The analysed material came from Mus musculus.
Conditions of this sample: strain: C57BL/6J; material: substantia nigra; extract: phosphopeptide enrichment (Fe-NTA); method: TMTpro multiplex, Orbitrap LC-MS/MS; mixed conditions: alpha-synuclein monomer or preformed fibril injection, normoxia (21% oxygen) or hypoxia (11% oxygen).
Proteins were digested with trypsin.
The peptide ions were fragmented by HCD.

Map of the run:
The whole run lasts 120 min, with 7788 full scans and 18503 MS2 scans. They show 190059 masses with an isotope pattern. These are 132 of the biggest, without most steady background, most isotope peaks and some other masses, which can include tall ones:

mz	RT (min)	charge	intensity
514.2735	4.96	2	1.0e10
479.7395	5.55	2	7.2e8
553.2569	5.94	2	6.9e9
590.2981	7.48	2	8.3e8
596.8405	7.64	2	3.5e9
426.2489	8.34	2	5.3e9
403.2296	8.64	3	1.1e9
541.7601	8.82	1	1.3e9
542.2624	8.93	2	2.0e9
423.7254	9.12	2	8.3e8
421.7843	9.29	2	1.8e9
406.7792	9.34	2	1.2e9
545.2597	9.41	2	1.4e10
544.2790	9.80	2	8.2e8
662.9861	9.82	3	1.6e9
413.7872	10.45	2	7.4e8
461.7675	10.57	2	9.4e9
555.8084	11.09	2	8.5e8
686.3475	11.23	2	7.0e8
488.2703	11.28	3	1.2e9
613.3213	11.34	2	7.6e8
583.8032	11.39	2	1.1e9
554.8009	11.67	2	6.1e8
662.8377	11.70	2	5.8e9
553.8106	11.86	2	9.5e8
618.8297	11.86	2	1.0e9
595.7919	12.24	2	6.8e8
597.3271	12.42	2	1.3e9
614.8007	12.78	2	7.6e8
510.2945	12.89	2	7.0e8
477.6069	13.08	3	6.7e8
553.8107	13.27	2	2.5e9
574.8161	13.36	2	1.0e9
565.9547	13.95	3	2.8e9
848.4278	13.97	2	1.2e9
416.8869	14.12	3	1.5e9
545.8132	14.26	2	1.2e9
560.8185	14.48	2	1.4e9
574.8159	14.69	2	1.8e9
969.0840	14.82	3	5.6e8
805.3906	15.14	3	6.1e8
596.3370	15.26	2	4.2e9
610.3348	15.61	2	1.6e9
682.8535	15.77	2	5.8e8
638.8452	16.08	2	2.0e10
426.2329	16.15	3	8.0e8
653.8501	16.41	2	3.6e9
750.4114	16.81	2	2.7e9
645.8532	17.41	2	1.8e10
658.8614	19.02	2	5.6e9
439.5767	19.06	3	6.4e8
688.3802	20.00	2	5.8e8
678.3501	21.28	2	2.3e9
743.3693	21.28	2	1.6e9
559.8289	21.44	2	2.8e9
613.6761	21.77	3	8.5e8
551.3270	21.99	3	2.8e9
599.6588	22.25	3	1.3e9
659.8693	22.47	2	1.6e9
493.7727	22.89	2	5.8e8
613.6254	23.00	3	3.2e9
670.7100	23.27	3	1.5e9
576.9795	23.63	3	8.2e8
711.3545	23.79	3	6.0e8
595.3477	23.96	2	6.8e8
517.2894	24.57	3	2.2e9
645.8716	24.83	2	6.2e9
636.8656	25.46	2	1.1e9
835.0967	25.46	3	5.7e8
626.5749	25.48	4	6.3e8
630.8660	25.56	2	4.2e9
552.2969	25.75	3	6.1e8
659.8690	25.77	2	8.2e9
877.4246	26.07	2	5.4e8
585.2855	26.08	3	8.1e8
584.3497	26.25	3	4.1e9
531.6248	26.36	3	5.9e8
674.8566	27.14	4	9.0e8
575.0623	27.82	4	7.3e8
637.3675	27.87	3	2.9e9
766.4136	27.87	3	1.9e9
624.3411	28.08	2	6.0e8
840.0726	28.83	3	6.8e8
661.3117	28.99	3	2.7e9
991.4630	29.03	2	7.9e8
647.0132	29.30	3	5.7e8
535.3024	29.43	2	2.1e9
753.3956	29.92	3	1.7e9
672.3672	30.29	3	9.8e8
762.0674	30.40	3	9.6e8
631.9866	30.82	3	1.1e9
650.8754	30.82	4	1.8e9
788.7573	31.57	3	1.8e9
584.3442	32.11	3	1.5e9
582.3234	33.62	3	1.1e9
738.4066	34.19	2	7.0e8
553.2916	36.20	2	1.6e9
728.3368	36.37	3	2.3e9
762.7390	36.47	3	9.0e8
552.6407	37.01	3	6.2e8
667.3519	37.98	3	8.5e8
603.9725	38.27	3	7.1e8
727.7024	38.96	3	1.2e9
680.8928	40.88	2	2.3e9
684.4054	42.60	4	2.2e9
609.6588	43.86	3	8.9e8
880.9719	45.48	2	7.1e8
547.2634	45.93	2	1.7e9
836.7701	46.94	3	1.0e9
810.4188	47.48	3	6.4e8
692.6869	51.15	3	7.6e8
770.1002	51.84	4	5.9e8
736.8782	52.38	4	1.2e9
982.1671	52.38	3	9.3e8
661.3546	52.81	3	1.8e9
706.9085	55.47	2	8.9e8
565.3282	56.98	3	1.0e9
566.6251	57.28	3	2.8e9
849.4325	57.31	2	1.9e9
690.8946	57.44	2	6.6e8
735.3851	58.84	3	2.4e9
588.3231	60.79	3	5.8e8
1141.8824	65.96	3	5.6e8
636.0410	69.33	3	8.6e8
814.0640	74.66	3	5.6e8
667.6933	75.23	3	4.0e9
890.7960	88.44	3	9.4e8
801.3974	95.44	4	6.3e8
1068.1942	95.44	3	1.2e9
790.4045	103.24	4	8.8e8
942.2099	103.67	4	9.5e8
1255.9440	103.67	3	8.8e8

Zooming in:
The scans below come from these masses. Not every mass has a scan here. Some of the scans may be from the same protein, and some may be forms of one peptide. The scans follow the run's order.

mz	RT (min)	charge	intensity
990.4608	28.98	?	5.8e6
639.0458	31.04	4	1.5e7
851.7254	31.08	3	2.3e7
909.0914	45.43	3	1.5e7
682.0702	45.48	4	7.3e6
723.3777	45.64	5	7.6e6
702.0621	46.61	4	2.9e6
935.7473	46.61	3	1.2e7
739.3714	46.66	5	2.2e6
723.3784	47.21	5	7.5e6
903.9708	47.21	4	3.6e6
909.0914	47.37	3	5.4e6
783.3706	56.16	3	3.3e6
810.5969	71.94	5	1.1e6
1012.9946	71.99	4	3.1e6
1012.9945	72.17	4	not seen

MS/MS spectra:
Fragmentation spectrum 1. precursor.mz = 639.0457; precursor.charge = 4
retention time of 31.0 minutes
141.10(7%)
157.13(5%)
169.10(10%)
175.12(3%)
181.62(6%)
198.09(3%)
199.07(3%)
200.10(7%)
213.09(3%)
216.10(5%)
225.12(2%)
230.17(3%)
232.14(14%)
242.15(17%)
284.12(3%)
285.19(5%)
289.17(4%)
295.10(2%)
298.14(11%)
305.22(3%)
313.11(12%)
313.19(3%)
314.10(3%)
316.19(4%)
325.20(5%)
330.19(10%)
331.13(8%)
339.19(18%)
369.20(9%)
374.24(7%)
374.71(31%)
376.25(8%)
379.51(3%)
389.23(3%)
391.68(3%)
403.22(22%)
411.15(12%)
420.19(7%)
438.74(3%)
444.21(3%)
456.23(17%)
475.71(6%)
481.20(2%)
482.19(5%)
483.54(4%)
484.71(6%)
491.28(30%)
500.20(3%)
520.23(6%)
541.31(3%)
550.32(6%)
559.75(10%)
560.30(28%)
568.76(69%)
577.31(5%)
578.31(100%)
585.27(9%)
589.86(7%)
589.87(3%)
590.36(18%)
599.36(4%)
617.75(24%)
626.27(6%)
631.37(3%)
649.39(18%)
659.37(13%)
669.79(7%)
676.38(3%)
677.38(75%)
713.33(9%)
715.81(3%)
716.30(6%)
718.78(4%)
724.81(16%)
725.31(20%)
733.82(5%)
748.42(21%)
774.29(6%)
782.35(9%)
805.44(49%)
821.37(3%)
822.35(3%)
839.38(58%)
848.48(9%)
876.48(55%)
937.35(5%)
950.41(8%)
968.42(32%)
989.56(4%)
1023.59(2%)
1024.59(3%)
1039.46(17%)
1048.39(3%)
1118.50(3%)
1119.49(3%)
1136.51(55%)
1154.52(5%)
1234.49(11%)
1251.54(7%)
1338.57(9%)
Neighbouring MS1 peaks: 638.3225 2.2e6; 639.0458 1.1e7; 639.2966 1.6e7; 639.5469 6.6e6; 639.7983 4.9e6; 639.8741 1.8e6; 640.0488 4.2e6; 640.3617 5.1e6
Possible identities:
1. (tmtpro)-ADSVAGAIQSDPAEGS(ph)QESHGR (0.99)
Source protein: Receptor-type tyrosine-protein phosphatase N2 (Ptprn2, P80560)
Peaks accounted for: 175.12 -> y1, 232.14 -> y2, 369.20 -> y3, 456.23 -> y4, 585.27 -> y5, 713.33 -> y6, 937.35 -> y8, 1234.49 -> y11, 617.75 -> y11²⁺, 718.78 -> y13²⁺, 626.27 -> y18³⁺, 376.25 -> b1, 491.28 -> b2, 578.31 -> b3, 677.38 -> b4, 748.42 -> b5, 805.44 -> b6, 876.48 -> b7, 989.56 -> b8, 782.35 -> y7-H3PO4, 391.68 -> y7-H3PO4²⁺, 839.38 -> y8-H3PO4, 420.19 -> y8-H3PO4²⁺, 968.42 -> y9-H3PO4, 1048.39 -> y9-H2O, 484.71 -> y9-H3PO4²⁺, 1039.46 -> y10-H3PO4, 520.23 -> y10-H3PO4²⁺, 1136.51 -> y11-H3PO4, 568.76 -> y11-H3PO4²⁺, 1251.54 -> y12-H3PO4, 1338.57 -> y13-H3PO4, 669.79 -> y13-H3PO4²⁺, 733.82 -> y14-H3PO4²⁺, 774.29 -> y14-NH3²⁺, 560.30 -> b3-H2O, 659.37 -> b4-H2O, 550.32 -> a3, 649.39 -> a4, 848.48 -> a7, 141.10 -> int(PA-CO), 169.10 -> int(PA), 198.09 -> int(QS-H2O), 200.10 -> int(AGA), 213.09 -> int(DP), 216.10 -> int(QS), 242.15 -> int(IQ), 284.12 -> int(DPA), 298.14 -> int(PAE), 313.11 -> int(QSD-H2O), 313.19 -> int(AIQ), 331.13 -> int(QSD), 444.21 -> int(IQSD), 305.22 -> tag ion

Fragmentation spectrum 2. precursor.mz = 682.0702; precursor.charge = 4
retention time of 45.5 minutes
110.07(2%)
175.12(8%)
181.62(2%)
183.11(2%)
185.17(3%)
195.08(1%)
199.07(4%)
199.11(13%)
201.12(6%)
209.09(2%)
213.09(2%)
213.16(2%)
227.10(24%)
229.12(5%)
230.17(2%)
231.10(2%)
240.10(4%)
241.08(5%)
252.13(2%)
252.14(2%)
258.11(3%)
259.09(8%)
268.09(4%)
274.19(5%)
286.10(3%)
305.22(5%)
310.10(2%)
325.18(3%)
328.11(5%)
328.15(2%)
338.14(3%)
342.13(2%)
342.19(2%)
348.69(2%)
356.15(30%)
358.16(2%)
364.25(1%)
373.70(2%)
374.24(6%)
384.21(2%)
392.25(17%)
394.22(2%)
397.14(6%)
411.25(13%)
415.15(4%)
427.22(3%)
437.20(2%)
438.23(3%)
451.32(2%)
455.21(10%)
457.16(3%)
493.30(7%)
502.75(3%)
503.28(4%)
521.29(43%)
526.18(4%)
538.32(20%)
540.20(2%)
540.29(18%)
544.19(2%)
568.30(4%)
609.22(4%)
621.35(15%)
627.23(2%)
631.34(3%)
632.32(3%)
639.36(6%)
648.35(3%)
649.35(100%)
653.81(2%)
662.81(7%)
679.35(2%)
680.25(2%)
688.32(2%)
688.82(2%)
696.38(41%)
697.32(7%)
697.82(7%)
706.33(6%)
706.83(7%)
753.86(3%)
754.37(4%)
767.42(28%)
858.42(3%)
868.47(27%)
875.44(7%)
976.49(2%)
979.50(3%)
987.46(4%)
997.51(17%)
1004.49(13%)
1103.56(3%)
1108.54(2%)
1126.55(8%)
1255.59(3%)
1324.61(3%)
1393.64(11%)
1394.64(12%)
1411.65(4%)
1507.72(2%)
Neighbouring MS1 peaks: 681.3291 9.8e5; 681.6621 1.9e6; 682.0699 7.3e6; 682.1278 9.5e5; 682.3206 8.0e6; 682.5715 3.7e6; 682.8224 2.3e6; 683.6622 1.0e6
Possible identities:
1. (tmtpro)-SEQPEEVLSS(ph)EEETAGVEHVR (0.95)
Source protein: Receptor-type tyrosine-protein phosphatase N2 (Ptprn2, P80560)
Peaks accounted for: 175.12 -> y1, 274.19 -> y2, 411.25 -> y3, 540.29 -> y4, 639.36 -> y5, 696.38 -> y6, 348.69 -> y6²⁺, 767.42 -> y7, 384.21 -> y7²⁺, 868.47 -> y8, 997.51 -> y9, 1126.55 -> y10, 1255.59 -> y11, 392.25 -> b1, 521.29 -> b2, 649.35 -> b3, 875.44 -> b5, 1004.49 -> b6, 1103.56 -> b7, 394.22 -> y3-NH3, 679.35 -> y6-NH3, 979.50 -> y9-H2O, 1108.54 -> y10-H2O, 1324.61 -> y12-H3PO4, 662.81 -> y12-H3PO4²⁺, 1411.65 -> y13-H3PO4, 706.33 -> y13-H3PO4²⁺, 503.28 -> b2-H2O, 631.34 -> b3-H2O, 632.32 -> b3-NH3, 858.42 -> b5-NH3, 987.46 -> b6-NH3, 364.25 -> a1, 493.30 -> a2, 621.35 -> a3, 976.49 -> a6, 183.11 -> int(LS-H2O), 185.17 -> int(VL-CO), 199.11 -> int(PE-CO), 201.12 -> int(LS), 209.09 -> int(PE-H2O), 213.09 -> int(ET-H2O), 213.16 -> int(VL), 227.10 -> int(PE), 229.12 -> int(EV), 231.10 -> int(ET), 240.10 -> int(EQ-H2O), 241.08 -> int(EE-H2O), 258.11 -> int(EQ), 259.09 -> int(EE), 338.14 -> int(PEE-H2O), 356.15 -> int(PEE), 358.16 -> int(EEV), 455.21 -> int(PEEV), 568.30 -> int(PEEVL), 110.07 -> immonium H, 305.22 -> tag ion, 706.83 -> y13-H3PO4²⁺ 13C

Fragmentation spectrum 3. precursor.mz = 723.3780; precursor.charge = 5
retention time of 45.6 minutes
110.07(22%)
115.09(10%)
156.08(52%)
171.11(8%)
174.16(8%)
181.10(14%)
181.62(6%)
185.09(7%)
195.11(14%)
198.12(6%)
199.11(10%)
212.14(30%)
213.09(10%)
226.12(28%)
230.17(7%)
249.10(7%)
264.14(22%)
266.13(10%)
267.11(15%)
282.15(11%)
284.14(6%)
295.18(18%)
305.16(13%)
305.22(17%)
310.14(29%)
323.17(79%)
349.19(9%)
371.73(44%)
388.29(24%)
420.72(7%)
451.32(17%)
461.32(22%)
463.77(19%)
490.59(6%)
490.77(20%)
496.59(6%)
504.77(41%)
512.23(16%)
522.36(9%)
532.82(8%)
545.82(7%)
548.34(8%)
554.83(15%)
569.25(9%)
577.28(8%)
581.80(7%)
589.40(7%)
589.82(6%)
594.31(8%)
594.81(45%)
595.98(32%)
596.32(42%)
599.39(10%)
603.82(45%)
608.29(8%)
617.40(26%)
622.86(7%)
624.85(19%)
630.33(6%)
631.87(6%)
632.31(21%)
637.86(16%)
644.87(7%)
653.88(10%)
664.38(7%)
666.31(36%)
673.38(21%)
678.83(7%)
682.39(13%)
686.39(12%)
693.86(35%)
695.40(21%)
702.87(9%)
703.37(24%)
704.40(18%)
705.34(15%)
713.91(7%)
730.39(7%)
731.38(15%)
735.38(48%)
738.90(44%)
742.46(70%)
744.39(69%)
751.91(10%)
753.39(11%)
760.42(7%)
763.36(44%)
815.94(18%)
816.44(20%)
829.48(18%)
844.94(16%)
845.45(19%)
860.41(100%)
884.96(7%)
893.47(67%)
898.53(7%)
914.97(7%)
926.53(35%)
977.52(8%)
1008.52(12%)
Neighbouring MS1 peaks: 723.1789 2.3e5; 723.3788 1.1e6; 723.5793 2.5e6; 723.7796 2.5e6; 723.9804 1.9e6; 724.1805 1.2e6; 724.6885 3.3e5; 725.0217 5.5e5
Possible identities:
1. (tmtpro)-RPTT(ph)PAPTPTTPPQPPDPSK(tmtpro)PPPGPMQH (0.90)
2. (tmtpro)-RPT(ph)TPAPTPTTPPQPPDPSK(tmtpro)PPPGPMQH (0.10)
Source protein: E3 ubiquitin-protein ligase PPP1R11 (Ppp1r11, A5A4Y9)
Peaks accounted for (top candidate): 156.08 -> y1, 284.14 -> y2, 512.23 -> y4, 569.25 -> y5, 666.31 -> y6, 763.36 -> y7, 860.41 -> y8, 738.90 -> y11²⁺, 844.94 -> y13²⁺, 893.47 -> y14²⁺, 595.98 -> y14³⁺, 703.37 -> y17³⁺, 461.32 -> b1, 420.72 -> b4²⁺, 1008.52 -> b6, 504.77 -> b6²⁺, 603.82 -> b8²⁺, 702.87 -> b10²⁺, 753.39 -> b11²⁺, 266.13 -> y2-H2O, 267.11 -> y2-NH3, 730.39 -> y11-NH3²⁺, 884.96 -> y14-NH3²⁺, 742.46 -> b4-H3PO4, 371.73 -> b4-H3PO4²⁺, 554.83 -> b8-H3PO4²⁺, 594.81 -> b8-H2O²⁺, 653.88 -> b10-H3PO4²⁺, 693.86 -> b10-H2O²⁺, 704.40 -> b11-H3PO4²⁺, 744.39 -> b11-H2O²⁺, 171.11 -> int(PT-CO), 181.10 -> int(PT-H2O), 185.09 -> int(PS), 195.11 -> int(PP), 198.12 -> int(PQ-CO), 199.11 -> int(PT), 213.09 -> int(PD), 226.12 -> int(PQ), 310.14 -> int(PPD), 323.17 -> int(PPQ), 349.19 -> int(PPPG), 577.28 -> int(PPPGPM), 599.39 -> int(PSK(tmtpro)-H2O), 608.29 -> int(PPGPMQ), 617.40 -> int(PSK(tmtpro)), 632.31 -> int(PPQPPD), 829.48 -> int(PDPSK(tmtpro)), 926.53 -> int(PPDPSK(tmtpro)), 110.07 -> immonium H, 305.22 -> tag ion, 596.32 -> y14³⁺ 13C, 845.45 -> y13²⁺ 13C

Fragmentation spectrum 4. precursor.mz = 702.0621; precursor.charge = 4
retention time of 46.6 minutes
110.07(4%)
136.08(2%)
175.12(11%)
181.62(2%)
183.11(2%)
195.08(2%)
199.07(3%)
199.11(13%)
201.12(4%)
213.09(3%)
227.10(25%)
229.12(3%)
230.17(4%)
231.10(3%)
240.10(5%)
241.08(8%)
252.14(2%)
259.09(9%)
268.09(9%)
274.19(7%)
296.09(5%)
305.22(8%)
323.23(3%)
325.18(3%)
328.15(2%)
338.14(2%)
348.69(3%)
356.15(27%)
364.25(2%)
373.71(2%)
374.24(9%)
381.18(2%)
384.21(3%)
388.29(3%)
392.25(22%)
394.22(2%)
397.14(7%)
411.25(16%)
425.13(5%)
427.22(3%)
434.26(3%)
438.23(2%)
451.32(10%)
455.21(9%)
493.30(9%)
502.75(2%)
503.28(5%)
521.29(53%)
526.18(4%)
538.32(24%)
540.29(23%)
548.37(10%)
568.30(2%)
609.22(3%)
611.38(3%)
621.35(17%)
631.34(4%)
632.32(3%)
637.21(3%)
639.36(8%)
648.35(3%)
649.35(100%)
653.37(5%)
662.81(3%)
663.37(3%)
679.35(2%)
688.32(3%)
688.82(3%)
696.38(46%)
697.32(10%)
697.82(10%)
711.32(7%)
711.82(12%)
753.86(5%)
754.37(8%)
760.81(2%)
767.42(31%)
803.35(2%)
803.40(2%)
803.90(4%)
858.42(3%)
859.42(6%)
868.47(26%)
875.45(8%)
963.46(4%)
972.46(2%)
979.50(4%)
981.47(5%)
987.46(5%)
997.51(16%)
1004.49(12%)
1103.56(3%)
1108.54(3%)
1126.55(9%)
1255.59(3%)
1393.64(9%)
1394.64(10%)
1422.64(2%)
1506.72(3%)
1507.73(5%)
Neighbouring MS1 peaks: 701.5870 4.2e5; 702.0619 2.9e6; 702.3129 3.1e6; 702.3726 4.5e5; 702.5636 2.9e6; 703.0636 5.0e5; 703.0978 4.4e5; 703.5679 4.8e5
Against scan 2, this peptide measures about 79.97 Da heavier. The peaks in common include that scan's y6, y6²⁺, y7, y7²⁺, y8, y9, y10 and y11.
Possible identities:
1. (tmtpro)-SEQPEEVLS(ph)S(ph)EEETAGVEHVR (0.99)
Source protein: Receptor-type tyrosine-protein phosphatase N2 (Ptprn2, P80560)
Peaks accounted for: 175.12 -> y1, 274.19 -> y2, 411.25 -> y3, 540.29 -> y4, 639.36 -> y5, 696.38 -> y6, 348.69 -> y6²⁺, 767.42 -> y7, 384.21 -> y7²⁺, 868.47 -> y8, 997.51 -> y9, 1126.55 -> y10, 1255.59 -> y11, 392.25 -> b1, 521.29 -> b2, 649.35 -> b3, 875.45 -> b5, 1004.49 -> b6, 1103.56 -> b7, 394.22 -> y3-NH3, 679.35 -> y6-NH3, 979.50 -> y9-H2O, 1108.54 -> y10-H2O, 662.81 -> y12-H3PO4²⁺, 503.28 -> b2-H2O, 631.34 -> b3-H2O, 632.32 -> b3-NH3, 858.42 -> b5-NH3, 987.46 -> b6-NH3, 364.25 -> a1, 493.30 -> a2, 621.35 -> a3, 199.11 -> int(PE-CO), 201.12 -> int(EV-CO), 213.09 -> int(ET-H2O), 227.10 -> int(PE), 229.12 -> int(EV), 231.10 -> int(ET), 241.08 -> int(EE-H2O), 259.09 -> int(EE), 338.14 -> int(PEE-H2O), 356.15 -> int(PEE), 455.21 -> int(PEEV), 568.30 -> int(PEEVL), 110.07 -> immonium H, 305.22 -> tag ion

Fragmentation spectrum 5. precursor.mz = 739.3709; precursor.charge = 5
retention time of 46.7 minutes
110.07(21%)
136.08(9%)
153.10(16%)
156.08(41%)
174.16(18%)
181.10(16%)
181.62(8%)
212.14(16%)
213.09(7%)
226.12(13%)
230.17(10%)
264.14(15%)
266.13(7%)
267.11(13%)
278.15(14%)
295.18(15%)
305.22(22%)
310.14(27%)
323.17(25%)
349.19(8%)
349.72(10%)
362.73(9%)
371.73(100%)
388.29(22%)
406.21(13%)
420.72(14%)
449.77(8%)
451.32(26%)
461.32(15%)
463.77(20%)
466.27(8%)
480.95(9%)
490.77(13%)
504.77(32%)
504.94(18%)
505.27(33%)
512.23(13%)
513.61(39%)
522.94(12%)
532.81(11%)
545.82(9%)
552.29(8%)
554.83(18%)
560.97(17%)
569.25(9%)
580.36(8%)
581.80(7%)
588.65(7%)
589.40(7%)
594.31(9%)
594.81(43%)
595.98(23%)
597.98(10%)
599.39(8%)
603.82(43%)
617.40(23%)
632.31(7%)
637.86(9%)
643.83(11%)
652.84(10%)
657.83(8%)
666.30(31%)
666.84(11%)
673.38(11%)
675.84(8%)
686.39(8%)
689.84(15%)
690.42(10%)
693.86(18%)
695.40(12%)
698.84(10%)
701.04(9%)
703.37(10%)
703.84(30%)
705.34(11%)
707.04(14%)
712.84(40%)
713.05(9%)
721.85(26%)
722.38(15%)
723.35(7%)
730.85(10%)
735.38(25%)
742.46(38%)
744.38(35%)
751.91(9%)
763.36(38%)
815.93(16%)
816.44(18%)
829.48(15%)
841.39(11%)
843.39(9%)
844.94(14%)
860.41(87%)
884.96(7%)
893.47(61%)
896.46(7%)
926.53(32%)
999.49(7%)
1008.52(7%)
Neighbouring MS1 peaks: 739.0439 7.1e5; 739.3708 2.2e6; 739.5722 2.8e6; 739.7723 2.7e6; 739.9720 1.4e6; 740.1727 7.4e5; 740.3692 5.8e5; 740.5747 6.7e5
Possible identities:
1. (tmtpro)-RPTT(ph)PAPT(ph)PTTPPQPPDPSK(tmtpro)PPPGPMQH (0.45)
2. (tmtpro)-RPTT(ph)PAPTPT(ph)TPPQPPDPSK(tmtpro)PPPGPMQH (0.25)
3. (tmtpro)-RPTT(ph)PAPTPTT(ph)PPQPPDPSK(tmtpro)PPPGPMQH (0.20)
Source protein: E3 ubiquitin-protein ligase PPP1R11 (Ppp1r11, A5A4Y9)
Peaks accounted for (top candidate): 156.08 -> y1, 512.23 -> y4, 569.25 -> y5, 666.30 -> y6, 763.36 -> y7, 860.41 -> y8, 844.94 -> y13²⁺, 893.47 -> y14²⁺, 595.98 -> y14³⁺, 703.37 -> y17³⁺, 461.32 -> b1, 420.72 -> b4²⁺, 1008.52 -> b6, 504.77 -> b6²⁺, 266.13 -> y2-H2O, 267.11 -> y2-NH3, 884.96 -> y14-NH3²⁺, 742.46 -> b4-H3PO4, 371.73 -> b4-H3PO4²⁺, 594.81 -> b8-H3PO4²⁺, 693.86 -> b10-H3PO4²⁺, 744.38 -> b11-H3PO4²⁺, 310.14 -> int(PPD), 323.17 -> int(PPQ), 349.19 -> int(PPPG), 599.39 -> int(PSK(tmtpro)-H2O), 617.40 -> int(PSK(tmtpro)), 632.31 -> int(PPQPPD), 829.48 -> int(PDPSK(tmtpro)), 926.53 -> int(PPDPSK(tmtpro)), 110.07 -> immonium H, 305.22 -> tag ion, 505.27 -> b6²⁺ 13C

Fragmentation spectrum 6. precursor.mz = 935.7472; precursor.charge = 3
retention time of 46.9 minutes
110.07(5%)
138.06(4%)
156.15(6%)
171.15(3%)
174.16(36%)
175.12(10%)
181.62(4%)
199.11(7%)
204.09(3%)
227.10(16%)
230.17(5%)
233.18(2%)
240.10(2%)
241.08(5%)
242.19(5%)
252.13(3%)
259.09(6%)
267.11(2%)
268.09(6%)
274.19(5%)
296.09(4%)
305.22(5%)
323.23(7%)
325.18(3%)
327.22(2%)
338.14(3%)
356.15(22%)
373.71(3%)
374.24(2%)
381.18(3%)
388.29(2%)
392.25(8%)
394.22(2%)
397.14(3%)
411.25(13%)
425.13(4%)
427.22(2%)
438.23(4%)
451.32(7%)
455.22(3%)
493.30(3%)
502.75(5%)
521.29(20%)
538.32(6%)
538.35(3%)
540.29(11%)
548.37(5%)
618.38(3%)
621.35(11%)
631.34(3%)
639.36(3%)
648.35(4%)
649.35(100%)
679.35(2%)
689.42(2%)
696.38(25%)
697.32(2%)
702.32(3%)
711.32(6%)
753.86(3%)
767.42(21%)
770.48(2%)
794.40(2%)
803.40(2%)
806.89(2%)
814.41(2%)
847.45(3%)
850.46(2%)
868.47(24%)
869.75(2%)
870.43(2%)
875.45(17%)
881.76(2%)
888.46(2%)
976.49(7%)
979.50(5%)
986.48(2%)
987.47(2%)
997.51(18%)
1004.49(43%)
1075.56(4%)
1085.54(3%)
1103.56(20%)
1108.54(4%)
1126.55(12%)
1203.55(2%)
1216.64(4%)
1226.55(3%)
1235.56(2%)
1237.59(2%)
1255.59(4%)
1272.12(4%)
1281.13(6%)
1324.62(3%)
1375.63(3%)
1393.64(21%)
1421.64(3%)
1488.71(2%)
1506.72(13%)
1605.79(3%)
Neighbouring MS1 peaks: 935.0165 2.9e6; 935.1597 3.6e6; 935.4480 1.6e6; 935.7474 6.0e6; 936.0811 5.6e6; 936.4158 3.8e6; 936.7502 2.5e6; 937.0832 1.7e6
The same neutral mass as scan 4, in a different charge state and at about the same time. Recurring here: scan 4's y4, y5, y6, y7, y8, y9, y10 and y11.
Possible identities:
1. (tmtpro)-SEQPEEVLS(ph)S(ph)EEETAGVEHVR (0.99)
Source protein: Receptor-type tyrosine-protein phosphatase N2 (Ptprn2, P80560)
Peaks accounted for: 175.12 -> y1, 274.19 -> y2, 411.25 -> y3, 540.29 -> y4, 639.36 -> y5, 696.38 -> y6, 767.42 -> y7, 868.47 -> y8, 997.51 -> y9, 1126.55 -> y10, 1255.59 -> y11, 392.25 -> b1, 521.29 -> b2, 649.35 -> b3, 875.45 -> b5, 1004.49 -> b6, 1103.56 -> b7, 1216.64 -> b8, 394.22 -> y3-NH3, 679.35 -> y6-NH3, 850.46 -> y8-H2O, 979.50 -> y9-H2O, 1108.54 -> y10-H2O, 1237.59 -> y11-H2O, 1324.62 -> y12-H3PO4, 631.34 -> b3-H2O, 986.48 -> b6-H2O, 987.47 -> b6-NH3, 1085.54 -> b7-H2O, 493.30 -> a2, 621.35 -> a3, 847.45 -> a5, 976.49 -> a6, 1075.56 -> a7, 199.11 -> int(PE-CO), 227.10 -> int(PE), 241.08 -> int(EE-H2O), 259.09 -> int(EE), 267.11 -> int(EH), 338.14 -> int(PEE-H2O), 356.15 -> int(PEE), 455.22 -> int(PEEV), 110.07 -> immonium H, 305.22 -> tag ion

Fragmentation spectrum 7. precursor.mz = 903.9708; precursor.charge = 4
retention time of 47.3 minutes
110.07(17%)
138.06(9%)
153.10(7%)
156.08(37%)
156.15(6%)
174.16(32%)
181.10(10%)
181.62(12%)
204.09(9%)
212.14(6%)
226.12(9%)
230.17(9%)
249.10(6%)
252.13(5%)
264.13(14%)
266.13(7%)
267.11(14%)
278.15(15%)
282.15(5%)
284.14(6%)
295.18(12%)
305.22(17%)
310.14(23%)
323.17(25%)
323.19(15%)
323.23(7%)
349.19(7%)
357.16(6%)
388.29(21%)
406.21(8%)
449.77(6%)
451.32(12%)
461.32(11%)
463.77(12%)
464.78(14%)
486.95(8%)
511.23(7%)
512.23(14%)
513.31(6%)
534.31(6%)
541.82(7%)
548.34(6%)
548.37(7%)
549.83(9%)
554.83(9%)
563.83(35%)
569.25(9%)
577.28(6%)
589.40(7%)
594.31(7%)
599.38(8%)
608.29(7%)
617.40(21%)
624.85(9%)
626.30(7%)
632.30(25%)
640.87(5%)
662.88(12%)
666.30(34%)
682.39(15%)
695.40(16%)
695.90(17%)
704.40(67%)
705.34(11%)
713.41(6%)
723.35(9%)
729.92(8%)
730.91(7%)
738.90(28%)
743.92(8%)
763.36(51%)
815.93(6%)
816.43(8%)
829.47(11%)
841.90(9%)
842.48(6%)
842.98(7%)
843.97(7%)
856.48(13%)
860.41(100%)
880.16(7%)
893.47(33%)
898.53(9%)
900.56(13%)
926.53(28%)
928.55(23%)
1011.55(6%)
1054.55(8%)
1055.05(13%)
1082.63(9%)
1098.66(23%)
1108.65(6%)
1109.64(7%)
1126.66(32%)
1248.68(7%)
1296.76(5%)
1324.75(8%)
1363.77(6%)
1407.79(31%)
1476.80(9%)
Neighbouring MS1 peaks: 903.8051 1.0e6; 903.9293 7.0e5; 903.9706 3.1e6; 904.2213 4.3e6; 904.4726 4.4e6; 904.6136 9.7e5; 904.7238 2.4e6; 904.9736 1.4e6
The same neutral mass as scan 3, at another charge, but 2 min later. A modification may sit on another residue here, which would move the fragments between the two sites. The peaks in common include scan 3's y2, y4, y5, y6, y7, y8, y11²⁺ and y14²⁺.
Possible identities:
1. (tmtpro)-RPTTPAPTPTT(ph)PPQPPDPSK(tmtpro)PPPGPMQH (0.99)
Source protein: E3 ubiquitin-protein ligase PPP1R11 (Ppp1r11, A5A4Y9)
Peaks accounted for: 156.08 -> y1, 284.14 -> y2, 512.23 -> y4, 569.25 -> y5, 666.30 -> y6, 763.36 -> y7, 860.41 -> y8, 1476.80 -> y11, 738.90 -> y11²⁺, 893.47 -> y14²⁺, 1054.55 -> y17²⁺, 461.32 -> b1, 928.55 -> b6, 464.78 -> b6²⁺, 513.31 -> b7²⁺, 1126.66 -> b8, 563.83 -> b8²⁺, 1324.75 -> b10, 662.88 -> b10²⁺, 266.13 -> y2-H2O, 267.11 -> y2-NH3, 1108.65 -> b8-H2O, 554.83 -> b8-H2O²⁺, 1407.79 -> b11-H3PO4, 704.40 -> b11-H3PO4²⁺, 900.56 -> a6, 1098.66 -> a8, 1296.76 -> a10, 226.12 -> int(PQ), 252.13 -> int(PPG), 310.14 -> int(PPD), 323.17 -> int(PPQ), 349.19 -> int(PPPG), 357.16 -> int(PMQ), 511.23 -> int(PGPMQ), 577.28 -> int(PPPGPM), 599.38 -> int(PSK(tmtpro)-H2O), 608.29 -> int(PPGPMQ), 617.40 -> int(PSK(tmtpro)), 632.30 -> int(PPQPPD), 829.47 -> int(PDPSK(tmtpro)), 926.53 -> int(PPDPSK(tmtpro)), 110.07 -> immonium H, 305.22 -> tag ion, 1055.05 -> y17²⁺ 13C, 1109.64 -> b8-H2O 13C

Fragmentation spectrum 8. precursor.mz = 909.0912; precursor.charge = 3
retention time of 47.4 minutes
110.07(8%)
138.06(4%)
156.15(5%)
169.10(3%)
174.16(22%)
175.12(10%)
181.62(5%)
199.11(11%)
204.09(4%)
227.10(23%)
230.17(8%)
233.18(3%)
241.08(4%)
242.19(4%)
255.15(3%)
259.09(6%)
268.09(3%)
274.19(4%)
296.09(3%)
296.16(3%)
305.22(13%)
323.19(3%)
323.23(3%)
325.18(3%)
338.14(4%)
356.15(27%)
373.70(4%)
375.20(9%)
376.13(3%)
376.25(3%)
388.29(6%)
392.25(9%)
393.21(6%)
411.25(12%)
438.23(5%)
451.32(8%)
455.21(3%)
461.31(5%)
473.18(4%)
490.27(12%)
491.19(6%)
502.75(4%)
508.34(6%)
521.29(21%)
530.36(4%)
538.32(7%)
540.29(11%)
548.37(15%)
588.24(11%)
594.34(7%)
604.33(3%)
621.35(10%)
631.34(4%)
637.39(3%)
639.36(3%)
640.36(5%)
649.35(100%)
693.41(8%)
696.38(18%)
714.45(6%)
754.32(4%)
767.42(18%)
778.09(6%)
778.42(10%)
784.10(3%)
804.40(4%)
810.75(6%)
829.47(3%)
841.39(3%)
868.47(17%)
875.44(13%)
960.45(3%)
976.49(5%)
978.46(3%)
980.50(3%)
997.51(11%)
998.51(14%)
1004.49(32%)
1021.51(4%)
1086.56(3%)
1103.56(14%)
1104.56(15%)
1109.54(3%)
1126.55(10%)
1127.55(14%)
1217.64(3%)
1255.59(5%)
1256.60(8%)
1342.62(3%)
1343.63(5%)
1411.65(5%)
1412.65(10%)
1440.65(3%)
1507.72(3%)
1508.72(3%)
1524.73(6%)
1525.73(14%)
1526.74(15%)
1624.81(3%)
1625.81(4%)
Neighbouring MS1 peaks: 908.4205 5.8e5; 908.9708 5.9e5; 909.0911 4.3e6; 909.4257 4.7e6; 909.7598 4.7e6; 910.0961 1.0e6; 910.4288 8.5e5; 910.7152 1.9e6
Same neutral mass as scan 2, at another charge, but 2 min later. A modification may sit on another residue here, which would move the fragments between the two sites. The peaks in common include scan 2's y4, y5, y6, y7, y8, y9, y10 and y11.
Possible identities:
1. (tmtpro)-SEQPEEVLS(ph)SEEETAGVEHVR (0.90)
2. (tmtpro)-SEQPEEVLSS(ph)EEETAGVEHVR (0.10)
Source protein: Receptor-type tyrosine-protein phosphatase N2 (Ptprn2, P80560)
Peaks accounted for (top candidate): 175.12 -> y1, 274.19 -> y2, 411.25 -> y3, 540.29 -> y4, 639.36 -> y5, 696.38 -> y6, 767.42 -> y7, 868.47 -> y8, 997.51 -> y9, 1126.55 -> y10, 1255.59 -> y11, 1342.62 -> y12, 392.25 -> b1, 521.29 -> b2, 649.35 -> b3, 875.44 -> b5, 1004.49 -> b6, 1103.56 -> b7, 375.20 -> y7-H2O²⁺, 1411.65 -> y13-H3PO4, 1524.73 -> y14-H3PO4, 631.34 -> b3-H2O, 621.35 -> a3, 976.49 -> a6, 199.11 -> int(PE-CO), 227.10 -> int(PE), 241.08 -> int(EE-H2O), 259.09 -> int(EE), 338.14 -> int(PEE-H2O), 356.15 -> int(PEE), 455.21 -> int(PEEV), 110.07 -> immonium H, 305.22 -> tag ion, 1104.56 -> b7 13C, 1127.55 -> y10 13C, 1256.60 -> y11 13C, 1343.63 -> y12 13C

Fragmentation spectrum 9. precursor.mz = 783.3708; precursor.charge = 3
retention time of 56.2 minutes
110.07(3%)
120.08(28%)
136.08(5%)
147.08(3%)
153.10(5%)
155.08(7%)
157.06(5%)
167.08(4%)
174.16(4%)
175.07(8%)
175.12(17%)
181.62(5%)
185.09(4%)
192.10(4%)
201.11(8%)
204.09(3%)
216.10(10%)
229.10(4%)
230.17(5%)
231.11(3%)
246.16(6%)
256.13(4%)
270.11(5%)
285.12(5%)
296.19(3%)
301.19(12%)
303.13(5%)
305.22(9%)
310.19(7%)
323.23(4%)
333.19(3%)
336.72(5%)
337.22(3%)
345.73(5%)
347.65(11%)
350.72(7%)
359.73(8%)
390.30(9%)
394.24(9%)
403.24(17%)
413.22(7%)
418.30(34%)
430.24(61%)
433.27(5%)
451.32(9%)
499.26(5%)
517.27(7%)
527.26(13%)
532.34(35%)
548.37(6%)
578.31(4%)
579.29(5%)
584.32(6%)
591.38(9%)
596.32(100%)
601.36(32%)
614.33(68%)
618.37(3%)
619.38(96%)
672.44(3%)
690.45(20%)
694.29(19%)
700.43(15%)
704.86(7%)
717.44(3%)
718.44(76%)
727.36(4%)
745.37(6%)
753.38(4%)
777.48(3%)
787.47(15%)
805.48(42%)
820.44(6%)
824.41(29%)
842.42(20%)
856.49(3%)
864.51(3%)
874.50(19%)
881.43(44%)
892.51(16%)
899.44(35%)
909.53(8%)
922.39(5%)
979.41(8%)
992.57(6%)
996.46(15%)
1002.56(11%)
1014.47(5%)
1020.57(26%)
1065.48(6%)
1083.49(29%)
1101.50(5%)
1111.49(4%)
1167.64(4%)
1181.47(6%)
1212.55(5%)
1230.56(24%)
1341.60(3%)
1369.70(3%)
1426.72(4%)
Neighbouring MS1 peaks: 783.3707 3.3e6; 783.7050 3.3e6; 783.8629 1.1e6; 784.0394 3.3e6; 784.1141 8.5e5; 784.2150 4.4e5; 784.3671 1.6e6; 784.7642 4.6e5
Possible identities:
1. (tmtpro)-INSVSSQFSDGPMPS(ph)PSAR (0.98)
Source protein: Receptor-type tyrosine-protein phosphatase N2 (Ptprn2, P80560)
Peaks accounted for: 175.12 -> y1, 246.16 -> y2, 333.19 -> y3, 430.24 -> y4, 694.29 -> y6, 347.65 -> y6²⁺, 922.39 -> y8, 979.41 -> y9, 1181.47 -> y11, 418.30 -> b1, 532.34 -> b2, 619.38 -> b3, 718.44 -> b4, 805.48 -> b5, 892.51 -> b6, 1020.57 -> b7, 1167.64 -> b8, 1369.70 -> b10, 1426.72 -> b11, 413.22 -> y4-NH3, 499.26 -> y5-H3PO4, 596.32 -> y6-H3PO4, 727.36 -> y7-H3PO4, 824.41 -> y8-H3PO4, 881.43 -> y9-H3PO4, 996.46 -> y10-H3PO4, 1083.49 -> y11-H3PO4, 1230.56 -> y12-H3PO4, 601.36 -> b3-H2O, 700.43 -> b4-H2O, 787.47 -> b5-H2O, 874.50 -> b6-H2O, 1002.56 -> b7-H2O, 390.30 -> a1, 591.38 -> a3, 690.45 -> a4, 777.48 -> a5, 864.51 -> a6, 992.57 -> a7, 147.08 -> int(SS-CO), 155.08 -> int(GP), 157.06 -> int(SS-H2O), 167.08 -> int(PS-H2O), 175.07 -> int(SS), 185.09 -> int(PS), 201.11 -> int(PM-CO), 216.10 -> int(SQ), 229.10 -> int(PM), 256.13 -> int(PSA), 270.11 -> int(DGP), 285.12 -> int(SSQ-H2O), 303.13 -> int(SSQ), 120.08 -> immonium F, 305.22 -> tag ion

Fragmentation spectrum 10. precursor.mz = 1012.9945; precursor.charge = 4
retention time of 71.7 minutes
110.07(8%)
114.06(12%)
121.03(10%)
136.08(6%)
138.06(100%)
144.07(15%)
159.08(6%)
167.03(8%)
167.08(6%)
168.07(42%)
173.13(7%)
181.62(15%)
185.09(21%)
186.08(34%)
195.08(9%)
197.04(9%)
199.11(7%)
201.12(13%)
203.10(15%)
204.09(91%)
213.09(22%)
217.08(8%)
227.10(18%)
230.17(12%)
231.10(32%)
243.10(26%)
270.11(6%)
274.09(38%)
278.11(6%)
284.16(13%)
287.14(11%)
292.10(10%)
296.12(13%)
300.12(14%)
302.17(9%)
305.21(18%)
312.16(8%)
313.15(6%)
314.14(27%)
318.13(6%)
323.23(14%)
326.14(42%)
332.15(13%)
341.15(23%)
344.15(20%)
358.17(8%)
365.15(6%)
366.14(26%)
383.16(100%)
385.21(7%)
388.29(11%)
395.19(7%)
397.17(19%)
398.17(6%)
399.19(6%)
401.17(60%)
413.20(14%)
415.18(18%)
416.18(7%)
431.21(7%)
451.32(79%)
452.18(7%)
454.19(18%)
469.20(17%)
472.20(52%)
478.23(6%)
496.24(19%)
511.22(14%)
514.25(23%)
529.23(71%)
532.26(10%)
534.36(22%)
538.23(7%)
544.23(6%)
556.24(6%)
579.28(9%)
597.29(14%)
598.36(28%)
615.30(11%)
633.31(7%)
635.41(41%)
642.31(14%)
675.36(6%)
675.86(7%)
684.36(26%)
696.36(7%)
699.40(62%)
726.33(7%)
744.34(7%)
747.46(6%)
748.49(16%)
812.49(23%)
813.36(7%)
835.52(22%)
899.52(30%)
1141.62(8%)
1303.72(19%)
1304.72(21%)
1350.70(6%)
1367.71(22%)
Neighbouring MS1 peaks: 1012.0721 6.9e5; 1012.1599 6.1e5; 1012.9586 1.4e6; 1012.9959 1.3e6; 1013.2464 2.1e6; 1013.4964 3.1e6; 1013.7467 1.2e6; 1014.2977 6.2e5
Possible identities:
1. (ac)-AETGAGISETVTETTVTETTVTETTEPENQSLTM(ox)K(tmtpro) (0.90)
Source protein: E3 ubiquitin-protein ligase PPP1R11 (Ppp1r11, A5A4Y9)
Peaks accounted for: 451.32 -> y1, 598.36 -> y2, 699.40 -> y3, 812.49 -> y4, 899.52 -> y5, 1141.62 -> y7, 1367.71 -> y9, 684.36 -> y9²⁺, 114.06 -> b1, 243.10 -> b2, 344.15 -> b3, 401.17 -> b4, 472.20 -> b5, 529.23 -> b6, 642.31 -> b7, 534.36 -> y2-CH4SO, 635.41 -> y3-CH4SO, 748.49 -> y4-CH4SO, 835.52 -> y5-CH4SO, 1303.72 -> y9-CH4SO, 1350.70 -> y9-NH3, 675.36 -> y9-H2O²⁺, 675.86 -> y9-NH3²⁺, 326.14 -> b3-H2O, 383.16 -> b4-H2O, 454.19 -> b5-H2O, 511.22 -> b6-H2O, 284.16 -> int(TVT-H2O), 287.14 -> int(TGAG), 300.12 -> int(SET-H2O), 302.17 -> int(TVT), 314.14 -> int(TET-H2O), 318.13 -> int(SET), 332.15 -> int(TET), 341.15 -> int(PEN), 431.21 -> int(ISET), 469.20 -> int(PENQ), 556.24 -> int(PENQS), 305.21 -> tag ion, 1304.72 -> y9-CH4SO 13C

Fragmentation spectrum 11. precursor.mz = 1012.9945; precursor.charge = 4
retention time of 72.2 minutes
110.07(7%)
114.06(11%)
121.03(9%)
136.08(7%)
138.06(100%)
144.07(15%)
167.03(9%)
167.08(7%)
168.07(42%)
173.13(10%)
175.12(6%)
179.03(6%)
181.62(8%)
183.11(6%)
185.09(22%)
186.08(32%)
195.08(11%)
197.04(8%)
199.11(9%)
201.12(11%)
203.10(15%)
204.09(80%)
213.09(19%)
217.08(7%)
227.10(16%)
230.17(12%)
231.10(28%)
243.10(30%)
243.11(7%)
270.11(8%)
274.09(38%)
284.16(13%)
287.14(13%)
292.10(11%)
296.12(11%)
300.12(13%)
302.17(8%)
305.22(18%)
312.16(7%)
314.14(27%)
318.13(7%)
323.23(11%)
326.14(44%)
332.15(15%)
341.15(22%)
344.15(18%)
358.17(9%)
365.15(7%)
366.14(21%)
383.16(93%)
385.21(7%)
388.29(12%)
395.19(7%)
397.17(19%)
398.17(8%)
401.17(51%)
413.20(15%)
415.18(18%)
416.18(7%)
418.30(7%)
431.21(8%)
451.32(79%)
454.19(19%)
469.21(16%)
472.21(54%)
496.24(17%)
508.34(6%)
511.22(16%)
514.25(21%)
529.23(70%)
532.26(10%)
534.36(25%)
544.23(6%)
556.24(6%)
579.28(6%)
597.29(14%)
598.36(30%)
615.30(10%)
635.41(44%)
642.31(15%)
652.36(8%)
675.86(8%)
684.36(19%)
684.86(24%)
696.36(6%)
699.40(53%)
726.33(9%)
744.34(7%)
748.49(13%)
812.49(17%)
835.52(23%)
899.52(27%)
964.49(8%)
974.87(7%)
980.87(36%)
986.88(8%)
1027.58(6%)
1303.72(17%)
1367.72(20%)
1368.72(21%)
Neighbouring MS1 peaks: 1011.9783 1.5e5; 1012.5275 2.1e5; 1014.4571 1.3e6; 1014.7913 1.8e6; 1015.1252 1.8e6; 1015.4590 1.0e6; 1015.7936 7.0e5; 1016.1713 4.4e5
The same precursor as scan 10 and at about the same time. Shared peaks include scan 10's b7, y1, y2, y3, y4, y5, y9 and y9²⁺.
Possible identities:
1. (ac)-AETGAGISETVTETTVTETTVTETTEPENQSLTM(ox)K(tmtpro) (0.90)
Source protein: E3 ubiquitin-protein ligase PPP1R11 (Ppp1r11, A5A4Y9)
Peaks accounted for: 451.32 -> y1, 598.36 -> y2, 699.40 -> y3, 812.49 -> y4, 899.52 -> y5, 1027.58 -> y6, 1367.72 -> y9, 684.36 -> y9²⁺, 114.06 -> b1, 243.10 -> b2, 344.15 -> b3, 401.17 -> b4, 472.21 -> b5, 529.23 -> b6, 642.31 -> b7, 534.36 -> y2-CH4SO, 635.41 -> y3-CH4SO, 748.49 -> y4-CH4SO, 835.52 -> y5-CH4SO, 1303.72 -> y9-CH4SO, 652.36 -> y9-CH4SO²⁺, 675.86 -> y9-NH3²⁺, 326.14 -> b3-H2O, 383.16 -> b4-H2O, 454.19 -> b5-H2O, 511.22 -> b6-H2O, 284.16 -> int(TVT-H2O), 287.14 -> int(TGAG), 300.12 -> int(SET-H2O), 302.17 -> int(TVT), 314.14 -> int(TET-H2O), 318.13 -> int(SET), 332.15 -> int(TET), 341.15 -> int(PEN), 431.21 -> int(ISET), 469.21 -> int(PENQ), 556.24 -> int(PENQS), 305.22 -> tag ion, 684.86 -> y9²⁺ 13C, 1368.72 -> y9 13C

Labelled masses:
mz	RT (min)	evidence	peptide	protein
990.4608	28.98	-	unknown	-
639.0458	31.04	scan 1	(tmtpro)-ADSVAGAIQSDPAEGS(ph)QESHGR	Ptprn2
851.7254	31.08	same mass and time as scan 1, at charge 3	(tmtpro)-ADSVAGAIQSDPAEGS(ph)QESHGR	Ptprn2
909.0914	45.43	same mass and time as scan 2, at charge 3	(tmtpro)-SEQPEEVLSS(ph)EEETAGVEHVR	Ptprn2
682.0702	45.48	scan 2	(tmtpro)-SEQPEEVLSS(ph)EEETAGVEHVR	Ptprn2
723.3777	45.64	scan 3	(tmtpro)-RPTT(ph)PAPTPTTPPQPPDPSK(tmtpro)PPPGPMQH (site uncertain)	Ppp1r11
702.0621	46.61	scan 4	(tmtpro)-SEQPEEVLS(ph)S(ph)EEETAGVEHVR	Ptprn2
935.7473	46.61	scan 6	(tmtpro)-SEQPEEVLS(ph)S(ph)EEETAGVEHVR	Ptprn2
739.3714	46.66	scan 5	(tmtpro)-RPTT(ph)PAPT(ph)PTTPPQPPDPSK(tmtpro)PPPGPMQH (site uncertain)	Ppp1r11
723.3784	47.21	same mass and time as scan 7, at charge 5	(tmtpro)-RPTTPAPTPTT(ph)PPQPPDPSK(tmtpro)PPPGPMQH	Ppp1r11
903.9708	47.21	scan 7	(tmtpro)-RPTTPAPTPTT(ph)PPQPPDPSK(tmtpro)PPPGPMQH	Ppp1r11
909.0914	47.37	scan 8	(tmtpro)-SEQPEEVLS(ph)SEEETAGVEHVR (site uncertain)	Ptprn2
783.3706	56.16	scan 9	(tmtpro)-INSVSSQFSDGPMPS(ph)PSAR	Ptprn2
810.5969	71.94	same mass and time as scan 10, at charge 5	(ac)-AETGAGISETVTETTVTETTVTETTEPENQSLTM(ox)K(tmtpro)	Ppp1r11
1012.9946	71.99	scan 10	(ac)-AETGAGISETVTETTVTETTVTETTEPENQSLTM(ox)K(tmtpro)	Ppp1r11
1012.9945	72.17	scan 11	(ac)-AETGAGISETVTETTVTETTVTETTEPENQSLTM(ox)K(tmtpro)	Ppp1r11

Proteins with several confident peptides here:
- Scans 1, 2, 4, 6, 8 and 9: 3 peptides of Receptor-type tyrosine-protein phosphatase N2 (Ptprn2, P80560). These scans cover residues 324-345, 414-434 and 676-694 of its 1001 residues.
- Scans 3, 5, 7, 10 and 11: 2 peptides of E3 ubiquitin-protein ligase PPP1R11 (Ppp1r11, A5A4Y9). These scans cover residues 2-36 and 104-131 of its 131 residues.